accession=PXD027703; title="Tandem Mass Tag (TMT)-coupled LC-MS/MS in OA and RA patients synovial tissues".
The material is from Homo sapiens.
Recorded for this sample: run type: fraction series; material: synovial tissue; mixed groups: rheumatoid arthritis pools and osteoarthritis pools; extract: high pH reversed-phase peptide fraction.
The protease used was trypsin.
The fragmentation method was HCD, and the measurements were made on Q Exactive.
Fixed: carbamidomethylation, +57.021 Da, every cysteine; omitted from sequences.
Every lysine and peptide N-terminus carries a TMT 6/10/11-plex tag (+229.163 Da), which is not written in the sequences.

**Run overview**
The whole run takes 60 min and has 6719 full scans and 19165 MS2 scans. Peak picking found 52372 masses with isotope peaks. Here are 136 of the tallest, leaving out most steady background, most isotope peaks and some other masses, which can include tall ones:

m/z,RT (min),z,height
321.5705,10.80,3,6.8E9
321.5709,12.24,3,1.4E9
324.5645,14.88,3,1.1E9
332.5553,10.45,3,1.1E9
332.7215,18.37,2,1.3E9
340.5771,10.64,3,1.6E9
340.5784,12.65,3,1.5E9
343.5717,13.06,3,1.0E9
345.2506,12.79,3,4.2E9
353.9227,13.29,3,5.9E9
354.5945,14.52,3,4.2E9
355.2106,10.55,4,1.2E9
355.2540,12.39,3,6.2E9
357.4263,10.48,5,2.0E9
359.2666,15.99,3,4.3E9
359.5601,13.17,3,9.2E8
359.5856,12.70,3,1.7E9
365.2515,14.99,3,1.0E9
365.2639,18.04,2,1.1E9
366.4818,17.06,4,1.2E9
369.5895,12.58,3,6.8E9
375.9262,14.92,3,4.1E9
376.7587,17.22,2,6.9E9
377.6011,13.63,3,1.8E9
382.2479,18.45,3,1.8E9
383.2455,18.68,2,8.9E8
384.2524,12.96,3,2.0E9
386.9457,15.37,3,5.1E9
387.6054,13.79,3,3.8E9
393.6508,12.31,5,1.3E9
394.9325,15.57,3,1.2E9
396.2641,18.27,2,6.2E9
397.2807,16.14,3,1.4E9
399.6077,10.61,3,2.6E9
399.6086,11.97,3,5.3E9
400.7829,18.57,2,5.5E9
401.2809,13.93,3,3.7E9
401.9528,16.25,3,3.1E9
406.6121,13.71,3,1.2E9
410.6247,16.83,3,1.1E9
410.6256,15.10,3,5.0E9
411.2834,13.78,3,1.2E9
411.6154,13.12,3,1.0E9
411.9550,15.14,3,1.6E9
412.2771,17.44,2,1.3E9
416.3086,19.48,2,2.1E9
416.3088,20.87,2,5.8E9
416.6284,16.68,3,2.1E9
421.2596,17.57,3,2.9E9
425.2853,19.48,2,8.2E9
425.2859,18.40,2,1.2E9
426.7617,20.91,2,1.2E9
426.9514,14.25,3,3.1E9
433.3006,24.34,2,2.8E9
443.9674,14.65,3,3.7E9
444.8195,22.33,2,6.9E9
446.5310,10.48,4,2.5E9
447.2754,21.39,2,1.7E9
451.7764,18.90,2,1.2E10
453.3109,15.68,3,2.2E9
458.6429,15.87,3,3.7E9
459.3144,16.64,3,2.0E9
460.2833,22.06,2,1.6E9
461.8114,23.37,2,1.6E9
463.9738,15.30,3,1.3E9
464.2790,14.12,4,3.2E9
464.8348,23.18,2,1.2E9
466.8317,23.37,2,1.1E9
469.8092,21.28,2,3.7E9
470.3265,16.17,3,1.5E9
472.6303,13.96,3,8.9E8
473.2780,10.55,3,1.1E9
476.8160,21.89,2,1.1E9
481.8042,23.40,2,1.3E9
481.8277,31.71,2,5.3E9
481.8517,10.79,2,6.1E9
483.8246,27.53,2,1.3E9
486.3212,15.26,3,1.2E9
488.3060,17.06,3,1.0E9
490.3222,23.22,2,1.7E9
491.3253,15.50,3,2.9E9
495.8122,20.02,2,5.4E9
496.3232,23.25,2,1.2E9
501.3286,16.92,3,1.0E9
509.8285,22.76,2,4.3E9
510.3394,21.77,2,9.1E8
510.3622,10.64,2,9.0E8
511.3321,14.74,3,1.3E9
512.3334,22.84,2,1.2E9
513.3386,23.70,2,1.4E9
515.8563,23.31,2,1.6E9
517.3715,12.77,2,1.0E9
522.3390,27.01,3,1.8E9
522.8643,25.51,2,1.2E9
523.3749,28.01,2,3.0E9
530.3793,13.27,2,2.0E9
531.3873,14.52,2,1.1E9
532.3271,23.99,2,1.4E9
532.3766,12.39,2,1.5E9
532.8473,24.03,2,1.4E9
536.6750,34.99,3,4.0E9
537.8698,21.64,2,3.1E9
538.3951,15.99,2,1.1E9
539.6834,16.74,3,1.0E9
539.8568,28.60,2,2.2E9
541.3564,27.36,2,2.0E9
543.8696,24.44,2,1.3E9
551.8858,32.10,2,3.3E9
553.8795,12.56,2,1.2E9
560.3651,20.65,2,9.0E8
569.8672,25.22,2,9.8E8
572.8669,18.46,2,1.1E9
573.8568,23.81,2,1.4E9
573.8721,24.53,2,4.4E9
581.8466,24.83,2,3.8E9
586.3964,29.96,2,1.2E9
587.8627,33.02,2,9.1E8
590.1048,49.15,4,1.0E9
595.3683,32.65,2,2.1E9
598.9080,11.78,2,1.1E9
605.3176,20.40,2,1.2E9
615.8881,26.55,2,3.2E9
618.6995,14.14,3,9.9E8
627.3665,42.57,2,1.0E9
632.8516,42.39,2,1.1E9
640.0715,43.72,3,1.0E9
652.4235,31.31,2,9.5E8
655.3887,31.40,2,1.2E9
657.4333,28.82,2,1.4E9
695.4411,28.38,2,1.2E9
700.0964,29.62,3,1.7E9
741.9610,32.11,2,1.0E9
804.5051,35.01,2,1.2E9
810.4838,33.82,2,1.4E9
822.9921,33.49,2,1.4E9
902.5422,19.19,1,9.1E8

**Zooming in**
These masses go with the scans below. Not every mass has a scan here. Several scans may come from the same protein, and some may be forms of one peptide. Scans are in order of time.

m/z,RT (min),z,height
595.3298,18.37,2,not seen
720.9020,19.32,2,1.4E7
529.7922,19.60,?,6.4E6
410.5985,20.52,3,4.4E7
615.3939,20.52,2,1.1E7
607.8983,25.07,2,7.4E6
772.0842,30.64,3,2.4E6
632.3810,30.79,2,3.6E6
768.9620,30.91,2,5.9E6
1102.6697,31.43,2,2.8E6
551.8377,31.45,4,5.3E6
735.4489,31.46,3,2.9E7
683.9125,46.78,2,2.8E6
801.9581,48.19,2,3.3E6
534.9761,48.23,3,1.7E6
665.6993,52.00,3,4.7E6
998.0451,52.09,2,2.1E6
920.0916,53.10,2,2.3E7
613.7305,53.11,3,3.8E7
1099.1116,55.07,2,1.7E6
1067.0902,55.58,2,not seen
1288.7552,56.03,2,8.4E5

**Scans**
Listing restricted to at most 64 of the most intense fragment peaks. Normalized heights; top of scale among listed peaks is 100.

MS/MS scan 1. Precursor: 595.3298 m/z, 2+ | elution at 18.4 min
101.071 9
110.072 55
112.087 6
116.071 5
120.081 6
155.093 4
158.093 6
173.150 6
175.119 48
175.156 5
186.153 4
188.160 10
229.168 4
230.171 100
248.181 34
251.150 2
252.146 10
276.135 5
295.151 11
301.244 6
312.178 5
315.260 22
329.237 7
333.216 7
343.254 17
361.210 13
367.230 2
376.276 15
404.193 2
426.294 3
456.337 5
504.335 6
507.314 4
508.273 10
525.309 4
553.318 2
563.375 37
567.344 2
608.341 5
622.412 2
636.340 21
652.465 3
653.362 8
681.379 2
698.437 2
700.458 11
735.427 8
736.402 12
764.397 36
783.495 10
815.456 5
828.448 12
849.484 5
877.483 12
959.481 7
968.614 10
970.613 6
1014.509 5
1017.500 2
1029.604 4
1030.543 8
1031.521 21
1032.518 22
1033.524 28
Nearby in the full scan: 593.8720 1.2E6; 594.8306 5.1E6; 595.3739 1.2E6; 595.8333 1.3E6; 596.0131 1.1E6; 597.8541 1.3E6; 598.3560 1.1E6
Fragment assignments: [(230.171, "tag ion"), (110.072, "imm(H)"), (175.119, "y1"), (764.397, "b4"), (636.340, "b3"), (361.210, "b1"), (736.402, "a4"), (877.483, "b5"), (828.448, "y6"), (295.151, "y2-NH3"), (508.273, "b2"), (101.071, "imm(Q)"), (333.216, "a1"), (120.081, "imm(F)"), (112.087, "imm(R-NH3)"), (158.093, "y1-NH3"), (312.178, "y2"), (849.484, "a5"), (608.341, "a3"), (404.193, "int FQQ"), (681.379, "y5"), (553.318, "y4")]
Leading candidate: MFQQIHR selected as M+1
Probability: 0.99
Other contenders: n/a
Protein: Vinexin (SORBS3, O60504)

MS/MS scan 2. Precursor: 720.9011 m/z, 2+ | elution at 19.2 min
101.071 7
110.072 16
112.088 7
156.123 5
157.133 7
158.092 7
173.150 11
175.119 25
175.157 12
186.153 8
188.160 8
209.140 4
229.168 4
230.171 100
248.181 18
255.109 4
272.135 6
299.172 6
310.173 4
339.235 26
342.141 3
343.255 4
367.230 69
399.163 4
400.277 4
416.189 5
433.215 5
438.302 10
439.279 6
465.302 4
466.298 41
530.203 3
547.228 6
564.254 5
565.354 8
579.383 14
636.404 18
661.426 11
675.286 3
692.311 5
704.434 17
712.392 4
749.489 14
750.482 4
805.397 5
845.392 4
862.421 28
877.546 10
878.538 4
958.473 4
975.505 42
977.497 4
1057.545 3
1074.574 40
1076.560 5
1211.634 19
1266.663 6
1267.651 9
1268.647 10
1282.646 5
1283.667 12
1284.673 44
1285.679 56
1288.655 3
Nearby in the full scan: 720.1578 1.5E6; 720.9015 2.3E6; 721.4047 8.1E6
Fragment assignments: [(230.171, "tag ion"), (367.230, "b1"), (975.505, "y9"), (466.298, "b2"), (1074.574, "y10"), (862.421, "y8"), (339.235, "a1"), (175.119, "y1"), (636.404, "b4"), (110.072, "imm(H)"), (579.383, "b3"), (749.489, "b5"), (877.546, "b6"), (438.302, "a2"), (101.071, "imm(Q)"), (112.088, "imm(R-NH3)"), (158.092, "y1-NH3"), (299.172, "int GLQ"), (272.135, "y2-NH3"), (439.279, "b6++"), (547.228, "y5-NH3"), (416.189, "y4-NH3"), (805.397, "y7"), (692.311, "y6"), (433.215, "y4"), (564.254, "y5"), (845.392, "y8-NH3"), (958.473, "y9-NH3"), (712.392, "p-NH3++"), (675.286, "y6-NH3"), (1057.545, "y10-NH3")]
Leading candidate: HVIGLQMGSNR
Probability: 0.99
Other contenders: n/a
Protein: Transgelin (TAGLN, Q01995)

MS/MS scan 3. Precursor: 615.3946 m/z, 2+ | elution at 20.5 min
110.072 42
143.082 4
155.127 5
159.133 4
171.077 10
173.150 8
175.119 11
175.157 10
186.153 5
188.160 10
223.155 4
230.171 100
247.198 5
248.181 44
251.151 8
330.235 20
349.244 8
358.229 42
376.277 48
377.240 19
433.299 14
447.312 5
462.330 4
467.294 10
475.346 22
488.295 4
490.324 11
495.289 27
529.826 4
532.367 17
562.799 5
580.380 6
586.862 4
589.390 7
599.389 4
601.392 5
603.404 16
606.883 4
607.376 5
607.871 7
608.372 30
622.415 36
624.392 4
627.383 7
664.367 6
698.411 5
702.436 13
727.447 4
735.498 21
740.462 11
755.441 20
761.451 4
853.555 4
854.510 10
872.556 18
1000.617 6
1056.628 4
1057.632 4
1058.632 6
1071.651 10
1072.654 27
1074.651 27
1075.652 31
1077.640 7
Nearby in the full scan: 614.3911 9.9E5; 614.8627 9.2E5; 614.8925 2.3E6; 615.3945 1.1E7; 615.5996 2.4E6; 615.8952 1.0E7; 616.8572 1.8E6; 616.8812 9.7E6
Fragment assignments: [(230.171, "tag ion"), (376.277, "y1"), (110.072, "imm(H)"), (475.346, "y2"), (755.441, "b5"), (377.240, "b1"), (532.367, "y3"), (603.404, "y4"), (490.324, "b2"), (740.462, "y5"), (854.510, "b6"), (349.244, "a1"), (627.383, "b3"), (727.447, "a5"), (853.555, "y6"), (599.389, "a3"), (462.330, "a2"), (606.883, "p-NH3++")]
Leading candidate: FIHAGVK
Probability: 0.99
Other contenders: n/a
Protein: Serine/threonine-protein phosphatase CPPED1 (CPPED1, Q9BRF8)

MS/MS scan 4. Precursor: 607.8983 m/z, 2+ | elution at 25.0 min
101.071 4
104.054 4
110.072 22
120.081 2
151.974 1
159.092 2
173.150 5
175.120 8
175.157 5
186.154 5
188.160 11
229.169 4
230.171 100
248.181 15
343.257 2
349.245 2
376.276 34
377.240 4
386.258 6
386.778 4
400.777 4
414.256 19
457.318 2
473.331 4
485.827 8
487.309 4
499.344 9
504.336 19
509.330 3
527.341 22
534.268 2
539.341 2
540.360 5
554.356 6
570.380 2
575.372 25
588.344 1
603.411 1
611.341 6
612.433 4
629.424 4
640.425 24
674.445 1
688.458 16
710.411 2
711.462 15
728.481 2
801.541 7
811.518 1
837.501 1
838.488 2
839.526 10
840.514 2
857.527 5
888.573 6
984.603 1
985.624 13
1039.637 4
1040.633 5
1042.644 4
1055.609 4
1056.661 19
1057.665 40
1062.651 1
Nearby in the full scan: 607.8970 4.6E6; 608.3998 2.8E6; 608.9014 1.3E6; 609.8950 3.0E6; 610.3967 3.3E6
Fragment assignments: [(230.171, "tag ion"), (376.276, "y1"), (575.372, "y3"), (640.425, "b4"), (527.341, "b3"), (504.336, "y2"), (414.256, "b2"), (688.458, "y4"), (711.462, "b5"), (839.526, "b6"), (499.344, "a3"), (801.541, "y5"), (386.258, "a2"), (888.573, "y6"), (101.071, "imm(Q)"), (487.309, "y2-NH3"), (612.433, "a4"), (509.330, "b3-H2O")]
Leading candidate: PSLLAQK
Probability: 0.99
Other contenders: n/a
Protein: AP-2 complex subunit mu (AP2M1, Q96CW1)

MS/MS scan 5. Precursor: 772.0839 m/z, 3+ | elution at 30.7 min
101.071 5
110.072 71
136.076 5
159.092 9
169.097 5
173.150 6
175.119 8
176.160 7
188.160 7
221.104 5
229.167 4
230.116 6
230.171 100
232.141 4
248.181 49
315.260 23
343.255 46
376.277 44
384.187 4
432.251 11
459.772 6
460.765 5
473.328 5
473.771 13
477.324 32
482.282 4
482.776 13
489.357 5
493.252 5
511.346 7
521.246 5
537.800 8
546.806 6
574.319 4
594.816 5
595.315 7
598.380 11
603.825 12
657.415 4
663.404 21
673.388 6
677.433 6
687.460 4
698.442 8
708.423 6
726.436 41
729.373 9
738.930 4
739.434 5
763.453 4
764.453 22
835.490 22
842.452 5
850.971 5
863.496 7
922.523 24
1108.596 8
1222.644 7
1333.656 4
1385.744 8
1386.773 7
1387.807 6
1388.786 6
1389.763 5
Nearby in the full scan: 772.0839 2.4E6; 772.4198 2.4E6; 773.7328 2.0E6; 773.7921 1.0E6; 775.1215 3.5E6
Fragment assignments: [(230.171, "tag ion"), (110.072, "imm(H)"), (343.255, "b1"), (376.277, "y1"), (726.436, "b5"), (477.324, "y2"), (922.523, "y6"), (315.260, "a1"), (764.453, "y4"), (835.490, "y5"), (663.404, "y3"), (482.776, "b7++"), (473.771, "b7-H2O++"), (603.825, "b9++"), (598.380, "b4"), (432.251, "b6++"), (159.092, "imm(W)"), (1108.596, "y7"), (698.442, "a5"), (537.800, "b8-H2O++"), (863.496, "b6"), (511.346, "b3"), (1222.644, "y8"), (595.315, "b9-NH3++"), (230.116, "int TQ"), (546.806, "b8++"), (708.423, "b5-H2O"), (169.097, "int PA"), (521.246, "int PASQH"), (101.071, "imm(Q)"), (594.816, "b9-H2O++"), (384.187, "int PASQ")]
Leading candidate: IPASQHTQNWSATWTK
Probability: 0.99
Other contenders: n/a
Protein: Vinexin (SORBS3, O60504)

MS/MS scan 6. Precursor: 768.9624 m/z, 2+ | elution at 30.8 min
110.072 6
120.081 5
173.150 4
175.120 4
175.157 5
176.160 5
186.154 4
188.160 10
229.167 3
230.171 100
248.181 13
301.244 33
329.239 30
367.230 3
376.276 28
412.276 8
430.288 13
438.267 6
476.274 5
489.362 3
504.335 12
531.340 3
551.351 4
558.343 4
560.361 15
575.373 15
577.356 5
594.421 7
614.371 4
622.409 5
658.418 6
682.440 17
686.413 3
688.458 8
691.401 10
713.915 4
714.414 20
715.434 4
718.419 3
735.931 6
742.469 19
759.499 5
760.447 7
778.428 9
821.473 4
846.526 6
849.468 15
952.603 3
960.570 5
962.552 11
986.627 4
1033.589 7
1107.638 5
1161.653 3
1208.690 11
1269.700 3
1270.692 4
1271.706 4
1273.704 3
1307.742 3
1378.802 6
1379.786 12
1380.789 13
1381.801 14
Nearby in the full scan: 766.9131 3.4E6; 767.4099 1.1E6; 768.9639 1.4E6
Fragment assignments: [(230.171, "tag ion"), (301.244, "a1"), (329.239, "b1"), (376.276, "y1"), (742.469, "y5-NH3"), (849.468, "b6"), (575.373, "y3"), (430.288, "b2"), (504.335, "y2"), (962.552, "b7"), (1208.690, "y9"), (691.401, "b4"), (778.428, "b5"), (688.458, "y4"), (412.276, "b2-H2O"), (1033.589, "b8"), (760.447, "p-NH3++"), (846.526, "y6"), (577.356, "b3"), (759.499, "y5"), (960.570, "y7"), (1107.638, "y8"), (120.081, "imm(F)"), (821.473, "a6"), (558.343, "y3-NH3"), (1161.653, "b9")]
Leading candidate: VTFNSALAQK
Probability: 0.99
Other contenders: n/a
Protein: Integral membrane protein 2B (ITM2B, Q9Y287)

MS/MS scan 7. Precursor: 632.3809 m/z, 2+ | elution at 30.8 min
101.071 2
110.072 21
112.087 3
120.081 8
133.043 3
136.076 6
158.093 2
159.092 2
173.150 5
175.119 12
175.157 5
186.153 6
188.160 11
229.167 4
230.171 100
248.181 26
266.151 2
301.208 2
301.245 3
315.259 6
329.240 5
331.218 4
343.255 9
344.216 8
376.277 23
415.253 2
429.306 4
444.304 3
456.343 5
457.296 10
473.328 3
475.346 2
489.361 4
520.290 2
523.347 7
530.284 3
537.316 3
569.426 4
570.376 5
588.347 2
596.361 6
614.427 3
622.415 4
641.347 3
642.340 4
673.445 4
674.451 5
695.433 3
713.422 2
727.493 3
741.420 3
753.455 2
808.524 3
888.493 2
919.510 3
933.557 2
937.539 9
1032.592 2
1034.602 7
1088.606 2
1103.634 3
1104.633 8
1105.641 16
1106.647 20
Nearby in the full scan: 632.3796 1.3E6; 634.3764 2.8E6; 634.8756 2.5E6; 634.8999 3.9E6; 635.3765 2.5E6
Fragment assignments: [(230.171, "tag ion"), (376.277, "y1"), (937.539, "y6"), (120.081, "imm(F)"), (523.347, "y2"), (622.415, "y3"), (741.420, "b5"), (888.493, "b6"), (713.422, "a5"), (753.455, "y4")]
Leading candidate: PPSMVFK
Probability: 0.80
Other contenders: n/a
Protein: Transgelin (TAGLN, Q01995), if the peptide is right

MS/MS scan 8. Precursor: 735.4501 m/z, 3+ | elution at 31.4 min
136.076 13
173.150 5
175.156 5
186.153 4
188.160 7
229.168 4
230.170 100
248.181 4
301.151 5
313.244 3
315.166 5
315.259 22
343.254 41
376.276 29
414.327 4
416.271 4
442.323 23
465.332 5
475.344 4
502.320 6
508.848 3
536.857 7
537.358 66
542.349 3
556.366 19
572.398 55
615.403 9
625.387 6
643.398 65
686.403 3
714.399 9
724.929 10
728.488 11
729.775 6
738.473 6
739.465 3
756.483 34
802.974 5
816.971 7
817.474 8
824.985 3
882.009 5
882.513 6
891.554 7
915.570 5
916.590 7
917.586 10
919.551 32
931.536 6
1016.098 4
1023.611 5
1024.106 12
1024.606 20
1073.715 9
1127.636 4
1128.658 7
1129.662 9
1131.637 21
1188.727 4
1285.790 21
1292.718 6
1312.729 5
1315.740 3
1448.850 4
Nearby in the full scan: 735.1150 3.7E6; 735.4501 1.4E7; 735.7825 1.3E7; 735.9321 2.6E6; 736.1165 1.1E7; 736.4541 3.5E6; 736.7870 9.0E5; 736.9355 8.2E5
Fragment assignments: [(230.170, "tag ion"), (537.358, "y6++"), (643.398, "b4"), (572.398, "y3"), (343.254, "b1"), (756.483, "b5"), (919.551, "b6"), (376.276, "y1"), (442.323, "b2"), (315.259, "a1"), (1285.790, "y8"), (556.366, "b3"), (136.076, "imm(Y)"), (728.488, "a5"), (724.929, "y9++"), (714.399, "int PDGSK"), (1073.715, "y6"), (615.403, "a4"), (817.474, "b11++ iso1"), (816.971, "b11++"), (891.554, "a6"), (502.320, "int GSK"), (729.775, "p-NH3+++"), (931.536, "y13++"), (738.473, "b5-H2O"), (882.513, "y12++ iso1"), (625.387, "b4-H2O"), (465.332, "y4++"), (315.166, "int NSL"), (301.151, "int VNS"), (882.009, "y12++"), (414.327, "a2"), (1448.850, "y9"), (475.344, "y2"), (1188.727, "y7"), (508.848, "y5++"), (542.349, "int SKP"), (824.985, "y11++")]
Leading candidate: LVNSLYPDGSKPVK
Probability: 0.99
Other contenders: n/a
Protein: Transgelin (TAGLN, Q01995)

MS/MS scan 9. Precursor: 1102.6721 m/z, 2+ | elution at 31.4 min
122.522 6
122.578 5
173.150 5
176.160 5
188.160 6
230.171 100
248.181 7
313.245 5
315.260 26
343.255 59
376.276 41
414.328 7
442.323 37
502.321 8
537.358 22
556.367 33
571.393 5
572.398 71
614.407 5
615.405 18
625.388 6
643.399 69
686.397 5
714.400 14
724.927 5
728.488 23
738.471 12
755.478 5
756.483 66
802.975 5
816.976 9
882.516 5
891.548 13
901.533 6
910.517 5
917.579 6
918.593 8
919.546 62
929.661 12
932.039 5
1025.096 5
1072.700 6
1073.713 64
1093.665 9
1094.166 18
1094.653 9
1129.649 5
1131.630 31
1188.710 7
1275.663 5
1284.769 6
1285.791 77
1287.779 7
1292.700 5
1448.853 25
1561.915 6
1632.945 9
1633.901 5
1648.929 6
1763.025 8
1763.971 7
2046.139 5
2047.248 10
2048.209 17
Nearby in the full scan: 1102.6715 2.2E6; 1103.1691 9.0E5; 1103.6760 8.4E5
Same neutral mass as scan 8, in a different charge state and at about the same time. Shared peaks include that scan's b6, b11++, y1, y3, y6, y8, y9 and y9++.
Fragment assignments: [(230.171, "tag ion"), (1285.791, "y8"), (572.398, "y3"), (643.399, "b4"), (756.483, "b5"), (1073.713, "y6"), (919.546, "b6"), (343.255, "b1"), (376.276, "y1"), (442.323, "b2"), (556.367, "b3"), (1131.630, "b8"), (315.260, "a1"), (1448.853, "y9"), (728.488, "a5"), (1094.166, "p-H2O++ iso1"), (615.405, "a4"), (714.400, "int PDGSK"), (891.548, "a6"), (738.471, "b5-H2O"), (929.661, "y4"), (816.976, "b11++"), (1093.665, "p-H2O++"), (1632.945, "b11"), (1763.025, "y12"), (502.321, "int GSK"), (414.328, "a2"), (625.388, "b4-H2O"), (901.533, "b6-H2O"), (724.927, "y9++")]
Leading candidate: LVNSLYPDGSKPVK
Probability: 0.99
Other contenders: n/a
Protein: Transgelin (TAGLN, Q01995)

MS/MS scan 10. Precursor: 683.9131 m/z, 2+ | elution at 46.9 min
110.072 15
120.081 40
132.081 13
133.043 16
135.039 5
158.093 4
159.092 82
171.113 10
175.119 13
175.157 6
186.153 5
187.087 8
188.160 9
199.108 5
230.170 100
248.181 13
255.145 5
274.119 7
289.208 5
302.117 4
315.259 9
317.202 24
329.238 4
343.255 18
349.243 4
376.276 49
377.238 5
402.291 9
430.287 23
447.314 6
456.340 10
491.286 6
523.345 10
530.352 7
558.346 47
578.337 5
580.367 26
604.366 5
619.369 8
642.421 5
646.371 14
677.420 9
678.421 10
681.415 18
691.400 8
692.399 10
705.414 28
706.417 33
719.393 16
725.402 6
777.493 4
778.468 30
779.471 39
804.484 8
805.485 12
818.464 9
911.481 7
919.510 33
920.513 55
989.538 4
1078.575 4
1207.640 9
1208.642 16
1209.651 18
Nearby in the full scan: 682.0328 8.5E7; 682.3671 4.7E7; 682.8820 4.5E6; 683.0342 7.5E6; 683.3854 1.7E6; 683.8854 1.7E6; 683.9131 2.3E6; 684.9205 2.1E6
Fragment assignments: [(230.170, "tag ion"), (159.092, "imm(W)"), (376.276, "y1"), (120.081, "imm(F)"), (343.255, "b1"), (456.340, "b2"), (315.259, "a1"), (911.481, "y5"), (725.402, "y4"), (578.337, "y3"), (642.421, "b3")]
Leading candidate: LIWFSDK
Probability: 0.98
Other contenders: n/a
Protein: Probable E3 ubiquitin-protein ligase HERC4 (HERC4, Q5GLZ8)

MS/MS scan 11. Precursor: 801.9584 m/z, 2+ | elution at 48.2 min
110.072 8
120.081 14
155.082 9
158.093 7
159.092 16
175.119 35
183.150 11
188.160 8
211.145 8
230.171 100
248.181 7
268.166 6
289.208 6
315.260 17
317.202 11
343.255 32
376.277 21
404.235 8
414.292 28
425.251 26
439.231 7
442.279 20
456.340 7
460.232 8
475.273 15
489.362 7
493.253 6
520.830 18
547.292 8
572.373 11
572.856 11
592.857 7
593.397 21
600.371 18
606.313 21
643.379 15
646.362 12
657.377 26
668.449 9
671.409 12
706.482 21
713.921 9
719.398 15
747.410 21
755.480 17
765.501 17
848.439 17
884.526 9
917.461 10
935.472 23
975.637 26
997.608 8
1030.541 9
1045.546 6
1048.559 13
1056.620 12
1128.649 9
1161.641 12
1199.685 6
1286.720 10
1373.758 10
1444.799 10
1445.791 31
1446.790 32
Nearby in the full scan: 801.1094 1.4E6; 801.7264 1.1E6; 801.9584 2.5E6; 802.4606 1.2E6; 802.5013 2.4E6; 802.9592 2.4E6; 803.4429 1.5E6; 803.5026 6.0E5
Fragment assignments: [(230.171, "tag ion"), (175.119, "y1"), (425.251, "y4-NH3"), (935.472, "b7"), (606.313, "b4"), (442.279, "y4"), (848.439, "b6"), (755.480, "y7"), (719.398, "b5"), (475.273, "b3"), (1048.559, "b8"), (1161.641, "b9"), (317.202, "b1"), (1286.720, "y12"), (917.461, "b7-H2O"), (668.449, "y6"), (1030.541, "b8-H2O"), (884.526, "y8"), (1128.649, "y10"), (997.608, "y9"), (404.235, "b2"), (158.093, "y1-NH3"), (1199.685, "y11"), (289.208, "a1"), (268.166, "int LPG")]
Leading candidate: SSAMLESLLPGIR
Probability: 0.99
Other contenders: n/a
Protein: Puromycin-sensitive aminopeptidase (NPEPPS, P55786)

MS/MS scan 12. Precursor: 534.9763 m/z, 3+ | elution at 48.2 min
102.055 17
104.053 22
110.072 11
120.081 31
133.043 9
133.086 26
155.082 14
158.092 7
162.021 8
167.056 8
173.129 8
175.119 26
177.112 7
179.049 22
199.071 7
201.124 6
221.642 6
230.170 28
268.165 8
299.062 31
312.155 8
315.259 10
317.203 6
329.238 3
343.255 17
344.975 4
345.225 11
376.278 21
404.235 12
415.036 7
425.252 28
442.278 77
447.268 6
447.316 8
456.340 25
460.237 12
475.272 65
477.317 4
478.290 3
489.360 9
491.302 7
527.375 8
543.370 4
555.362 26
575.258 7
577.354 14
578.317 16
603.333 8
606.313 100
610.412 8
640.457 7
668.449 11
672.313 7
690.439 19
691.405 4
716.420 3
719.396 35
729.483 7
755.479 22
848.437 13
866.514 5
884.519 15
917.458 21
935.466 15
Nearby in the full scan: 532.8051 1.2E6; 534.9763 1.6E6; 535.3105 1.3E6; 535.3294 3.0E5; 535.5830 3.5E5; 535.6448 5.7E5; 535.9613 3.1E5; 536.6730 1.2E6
The same neutral mass as scan 11, at another charge and at about the same time. Recurring here: scan 11's b5, b6, b7, y1, y4, y6, y7 and y8.
Fragment assignments: [(606.313, "b4"), (442.278, "y4"), (475.272, "b3"), (719.396, "b5"), (425.252, "y4-NH3"), (230.170, "tag ion"), (555.362, "y5"), (175.119, "y1"), (755.479, "y7"), (104.053, "imm(M)"), (917.458, "b7-H2O"), (102.055, "imm(E)"), (578.317, "a4"), (935.466, "b7"), (884.519, "y8"), (155.082, "int PG"), (848.437, "b6"), (404.235, "b2"), (668.449, "y6"), (345.225, "y3"), (268.165, "int LPG"), (173.129, "int SL-CO"), (158.092, "y1-NH3"), (221.642, "y4++"), (317.203, "b1"), (201.124, "int SL"), (866.514, "y8-H2O"), (691.405, "a5")]
Leading candidate: SSAMLESLLPGIR
Probability: 0.99
Other contenders: n/a
Protein: Puromycin-sensitive aminopeptidase (NPEPPS, P55786)

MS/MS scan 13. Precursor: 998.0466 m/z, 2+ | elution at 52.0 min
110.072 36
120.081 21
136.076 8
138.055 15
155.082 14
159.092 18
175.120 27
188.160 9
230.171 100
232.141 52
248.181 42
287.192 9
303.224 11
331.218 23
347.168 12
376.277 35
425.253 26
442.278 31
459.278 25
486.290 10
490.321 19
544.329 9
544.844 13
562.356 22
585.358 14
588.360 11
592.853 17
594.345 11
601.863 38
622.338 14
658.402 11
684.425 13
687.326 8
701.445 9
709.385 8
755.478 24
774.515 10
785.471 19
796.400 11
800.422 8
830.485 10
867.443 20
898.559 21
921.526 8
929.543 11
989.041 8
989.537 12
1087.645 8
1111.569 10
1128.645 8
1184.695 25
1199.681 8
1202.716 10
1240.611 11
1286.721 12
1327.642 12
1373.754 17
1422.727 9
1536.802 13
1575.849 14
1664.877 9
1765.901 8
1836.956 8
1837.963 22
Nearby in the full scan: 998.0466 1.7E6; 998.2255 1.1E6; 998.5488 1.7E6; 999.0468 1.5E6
Against scan 12, the neutral mass is about 392.17 Da heavier. The peaks in common include that scan's y1, y4 and y7. Shifted by that mass: scan 12's b2 to 796.400 (b5 here), b3 to 867.443 (b6 here), b5 to 1111.569 (b8 here), b6 to 1240.611 (b9 here), b7 to 1327.642 (b10 here).
Fragment assignments: [(230.171, "tag ion"), (442.278, "y4"), (175.120, "y1"), (425.253, "y4-NH3"), (459.278, "b2"), (755.478, "y7"), (331.218, "b1"), (867.443, "b6"), (1373.754, "y13"), (622.338, "b3"), (1536.802, "y14"), (989.537, "p-NH3++"), (1327.642, "b10"), (1286.721, "y12"), (1240.611, "b9"), (594.345, "a3"), (303.224, "a1"), (796.400, "b5"), (1111.569, "b8"), (1664.877, "y15"), (1422.727, "b11-H2O"), (989.041, "p-H2O++"), (136.076, "imm(Y)"), (1199.681, "y11"), (1128.645, "y10")]
Leading candidate: TQYSSAMLESLLPGIR
Probability: 0.99
Other contenders: n/a
Protein: Puromycin-sensitive aminopeptidase (NPEPPS, P55786)

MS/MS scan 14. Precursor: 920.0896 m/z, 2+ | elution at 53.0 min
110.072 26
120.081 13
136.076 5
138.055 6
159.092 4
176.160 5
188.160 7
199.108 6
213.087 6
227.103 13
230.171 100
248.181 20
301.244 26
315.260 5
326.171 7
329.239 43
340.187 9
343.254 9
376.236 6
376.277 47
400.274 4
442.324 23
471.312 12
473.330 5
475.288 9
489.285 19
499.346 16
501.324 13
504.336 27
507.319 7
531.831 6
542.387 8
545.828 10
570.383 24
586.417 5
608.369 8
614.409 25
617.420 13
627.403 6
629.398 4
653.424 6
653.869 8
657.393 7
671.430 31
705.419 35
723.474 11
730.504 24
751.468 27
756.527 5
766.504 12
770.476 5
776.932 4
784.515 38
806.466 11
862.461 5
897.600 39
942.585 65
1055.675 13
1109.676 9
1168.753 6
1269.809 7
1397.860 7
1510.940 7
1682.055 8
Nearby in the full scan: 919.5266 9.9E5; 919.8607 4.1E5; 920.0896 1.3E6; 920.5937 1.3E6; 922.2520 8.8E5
Fragment assignments: [(230.171, "tag ion"), (942.585, "y6"), (376.277, "y1"), (329.239, "b1"), (897.600, "b7"), (784.515, "b6"), (671.430, "b5"), (504.336, "y2"), (301.244, "a1"), (570.383, "b4"), (730.504, "y4"), (442.324, "b2"), (499.346, "b3"), (617.420, "y3"), (1055.675, "y7"), (766.504, "b6-H2O"), (1109.676, "b9"), (542.387, "a4"), (1269.809, "y9"), (1510.940, "y12"), (1397.860, "y11"), (326.171, "int LPD"), (1168.753, "y8"), (653.424, "b5-H2O"), (213.087, "int PD")]
Leading candidate: VLGATLLPDLIQK
Probability: 0.99
Other contenders: n/a
Protein: Puromycin-sensitive aminopeptidase (NPEPPS, P55786)

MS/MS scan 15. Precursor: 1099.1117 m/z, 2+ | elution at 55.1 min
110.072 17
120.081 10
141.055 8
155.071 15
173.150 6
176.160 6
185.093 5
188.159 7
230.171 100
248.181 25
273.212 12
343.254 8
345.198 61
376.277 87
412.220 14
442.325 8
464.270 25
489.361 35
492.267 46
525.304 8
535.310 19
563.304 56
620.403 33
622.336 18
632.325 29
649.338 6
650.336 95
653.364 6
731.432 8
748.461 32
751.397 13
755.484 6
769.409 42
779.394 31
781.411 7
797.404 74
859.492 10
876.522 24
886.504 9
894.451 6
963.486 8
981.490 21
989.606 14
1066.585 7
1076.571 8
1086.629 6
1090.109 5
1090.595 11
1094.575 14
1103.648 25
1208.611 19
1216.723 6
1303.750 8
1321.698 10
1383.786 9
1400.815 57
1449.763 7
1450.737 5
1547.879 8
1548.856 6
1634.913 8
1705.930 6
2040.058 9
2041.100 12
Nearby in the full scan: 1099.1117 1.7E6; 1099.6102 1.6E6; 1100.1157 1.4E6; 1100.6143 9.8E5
Fragment assignments: [(230.171, "tag ion"), (650.336, "b4"), (376.277, "y1"), (797.404, "b5"), (345.198, "b1"), (1400.815, "y10"), (563.304, "b3"), (492.267, "b2"), (769.409, "a5"), (489.361, "y2"), (620.403, "y3"), (748.461, "y4"), (779.394, "b5-H2O"), (632.325, "b4-H2O"), (464.270, "a2"), (1103.648, "y7"), (876.522, "y5"), (981.490, "b7"), (1208.611, "b9"), (535.310, "a3"), (622.336, "a4"), (989.606, "y6"), (1094.575, "b8"), (412.220, "int PSIN"), (1090.595, "p-NH3++"), (1321.698, "b10"), (120.081, "imm(F)"), (859.492, "y5-NH3"), (1383.786, "y10-NH3"), (1634.913, "y12"), (1547.879, "y11"), (1303.750, "y9"), (963.486, "b7-H2O"), (525.304, "int PSINL"), (1076.571, "b8-H2O"), (731.432, "y4-NH3"), (1449.763, "b11"), (1066.585, "a8"), (1086.629, "y7-NH3"), (894.451, "b6"), (1216.723, "y8"), (653.364, "int PSINLQ"), (185.093, "int PS"), (1090.109, "p-H2O++")]
Leading candidate: DFASFPSINLQQMLK
Probability: 0.99
Other contenders: n/a
Protein: Protein O-glucosyltransferase 3 (POGLUT3, Q7Z4H8)

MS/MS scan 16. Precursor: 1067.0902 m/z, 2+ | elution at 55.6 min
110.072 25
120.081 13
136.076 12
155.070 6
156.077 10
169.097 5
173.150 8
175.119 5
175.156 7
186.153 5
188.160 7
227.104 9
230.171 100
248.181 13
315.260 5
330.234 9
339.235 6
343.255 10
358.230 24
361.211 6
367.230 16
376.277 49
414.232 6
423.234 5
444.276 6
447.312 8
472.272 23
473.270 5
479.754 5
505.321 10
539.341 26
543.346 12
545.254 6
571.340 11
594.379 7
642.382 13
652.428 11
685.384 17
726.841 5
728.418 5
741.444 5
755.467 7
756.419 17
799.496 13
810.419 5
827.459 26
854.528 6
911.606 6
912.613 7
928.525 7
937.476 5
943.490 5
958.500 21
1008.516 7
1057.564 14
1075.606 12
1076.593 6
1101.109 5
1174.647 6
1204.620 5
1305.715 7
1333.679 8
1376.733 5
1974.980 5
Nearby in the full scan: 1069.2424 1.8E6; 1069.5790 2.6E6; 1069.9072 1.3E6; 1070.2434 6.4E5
Fragment assignments: [(230.171, "tag ion"), (376.277, "y1"), (827.459, "b6"), (539.341, "y2"), (358.230, "b1"), (472.272, "b2"), (958.500, "b7"), (756.419, "b5"), (685.384, "b4"), (1057.564, "b8"), (799.496, "y4"), (120.081, "imm(F)"), (1075.606, "y6"), (543.346, "a3"), (136.076, "imm(Y)"), (652.428, "y3"), (571.340, "b3"), (330.234, "a1"), (1333.679, "b10"), (1305.715, "y8"), (928.525, "y5"), (444.276, "a2")]
Leading candidate: QNVNAAMVFEFLYK selected as M+1
Probability: 0.99
Other contenders: n/a
Protein: AP-2 complex subunit mu (AP2M1, Q96CW1)

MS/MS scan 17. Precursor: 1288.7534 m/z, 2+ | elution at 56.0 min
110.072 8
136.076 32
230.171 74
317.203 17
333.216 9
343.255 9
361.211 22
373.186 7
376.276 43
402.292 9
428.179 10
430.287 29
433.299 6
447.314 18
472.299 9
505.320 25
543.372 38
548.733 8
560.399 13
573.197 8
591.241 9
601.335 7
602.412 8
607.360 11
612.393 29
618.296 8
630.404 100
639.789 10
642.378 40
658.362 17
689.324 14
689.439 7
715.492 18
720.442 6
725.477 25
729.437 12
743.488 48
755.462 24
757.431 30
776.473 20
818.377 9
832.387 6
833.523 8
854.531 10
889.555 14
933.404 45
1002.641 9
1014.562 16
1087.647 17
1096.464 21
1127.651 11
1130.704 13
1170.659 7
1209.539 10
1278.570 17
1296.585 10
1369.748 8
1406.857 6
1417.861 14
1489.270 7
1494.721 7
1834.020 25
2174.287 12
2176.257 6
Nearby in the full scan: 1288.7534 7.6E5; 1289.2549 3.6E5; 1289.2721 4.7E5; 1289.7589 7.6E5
Fragment assignments: [(630.404, "b4"), (230.171, "tag ion"), (743.488, "b5"), (376.276, "y1"), (543.372, "b3"), (136.076, "imm(Y)"), (430.287, "b2"), (612.393, "b4-H2O"), (725.477, "b5-H2O"), (1834.020, "y14"), (776.473, "y5"), (715.492, "a5"), (447.314, "y2"), (317.203, "b1"), (889.555, "y6"), (1130.704, "y8"), (560.399, "y3"), (428.179, "int PNTD"), (591.241, "int PNTDY"), (1002.641, "y7"), (402.292, "a2"), (602.412, "a4"), (1170.659, "b9"), (689.439, "y4"), (1406.857, "y10")]
Leading candidate: SLLSIPNTDYIQLLSEIAK
Probability: 0.99
Other contenders: n/a
Protein: Interferon-inducible double-stranded RNA-dependent protein kinase activator A (PRKRA, O75569)

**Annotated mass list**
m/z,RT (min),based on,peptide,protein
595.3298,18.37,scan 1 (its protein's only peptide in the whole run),MFQQIHR selected as M+1,SORBS3 (rests on one peptide)
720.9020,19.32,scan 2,HVIGLQMGSNR,TAGLN
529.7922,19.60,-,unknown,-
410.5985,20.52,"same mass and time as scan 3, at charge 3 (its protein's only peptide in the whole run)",FIHAGVK,CPPED1 (rests on one peptide)
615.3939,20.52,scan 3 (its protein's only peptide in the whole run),FIHAGVK,CPPED1 (rests on one peptide)
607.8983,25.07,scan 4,PSLLAQK,AP2M1
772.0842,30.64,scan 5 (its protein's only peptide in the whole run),IPASQHTQNWSATWTK,SORBS3 (rests on one peptide)
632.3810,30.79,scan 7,PPSMVFK (uncertain),"TAGLN, if the peptide is right"
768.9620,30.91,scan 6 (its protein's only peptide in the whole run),VTFNSALAQK,ITM2B (rests on one peptide)
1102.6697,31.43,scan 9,LVNSLYPDGSKPVK,TAGLN
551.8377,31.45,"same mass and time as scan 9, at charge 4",LVNSLYPDGSKPVK,TAGLN
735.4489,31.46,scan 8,LVNSLYPDGSKPVK,TAGLN
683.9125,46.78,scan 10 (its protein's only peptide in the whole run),LIWFSDK,HERC4 (rests on one peptide)
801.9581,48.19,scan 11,SSAMLESLLPGIR,NPEPPS
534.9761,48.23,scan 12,SSAMLESLLPGIR,NPEPPS
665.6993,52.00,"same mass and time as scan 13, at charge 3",TQYSSAMLESLLPGIR,NPEPPS
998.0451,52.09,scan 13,TQYSSAMLESLLPGIR,NPEPPS
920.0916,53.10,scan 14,VLGATLLPDLIQK,NPEPPS
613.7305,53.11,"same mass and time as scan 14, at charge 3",VLGATLLPDLIQK,NPEPPS
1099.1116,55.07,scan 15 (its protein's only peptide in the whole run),DFASFPSINLQQMLK,POGLUT3 (rests on one peptide)
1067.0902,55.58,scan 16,QNVNAAMVFEFLYK selected as M+1,AP2M1
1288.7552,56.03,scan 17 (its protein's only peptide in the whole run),SLLSIPNTDYIQLLSEIAK,PRKRA (rests on one peptide)

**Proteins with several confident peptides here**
- Scans 1 and 5: 2 peptides of Vinexin (SORBS3, O60504). These scans cover residues 94-109 and 150-156 of its 671 residues.
- Scans 2, 8 and 9: 2 peptides of Transgelin (TAGLN, Q01995). These scans cover residues 65-78 and 173-183 of its 201 residues. Scan 7 may belong here too.
- Scans 4 and 16: 2 peptides of AP-2 complex subunit mu (AP2M1, Q96CW1). These scans cover residues 71-84 and 313-319 of its 435 residues.
- Scans 11, 12, 13 and 14: 3 peptides of Puromycin-sensitive aminopeptidase (NPEPPS, P55786). These scans cover residues 591-606 and 782-794 of its 919 residues.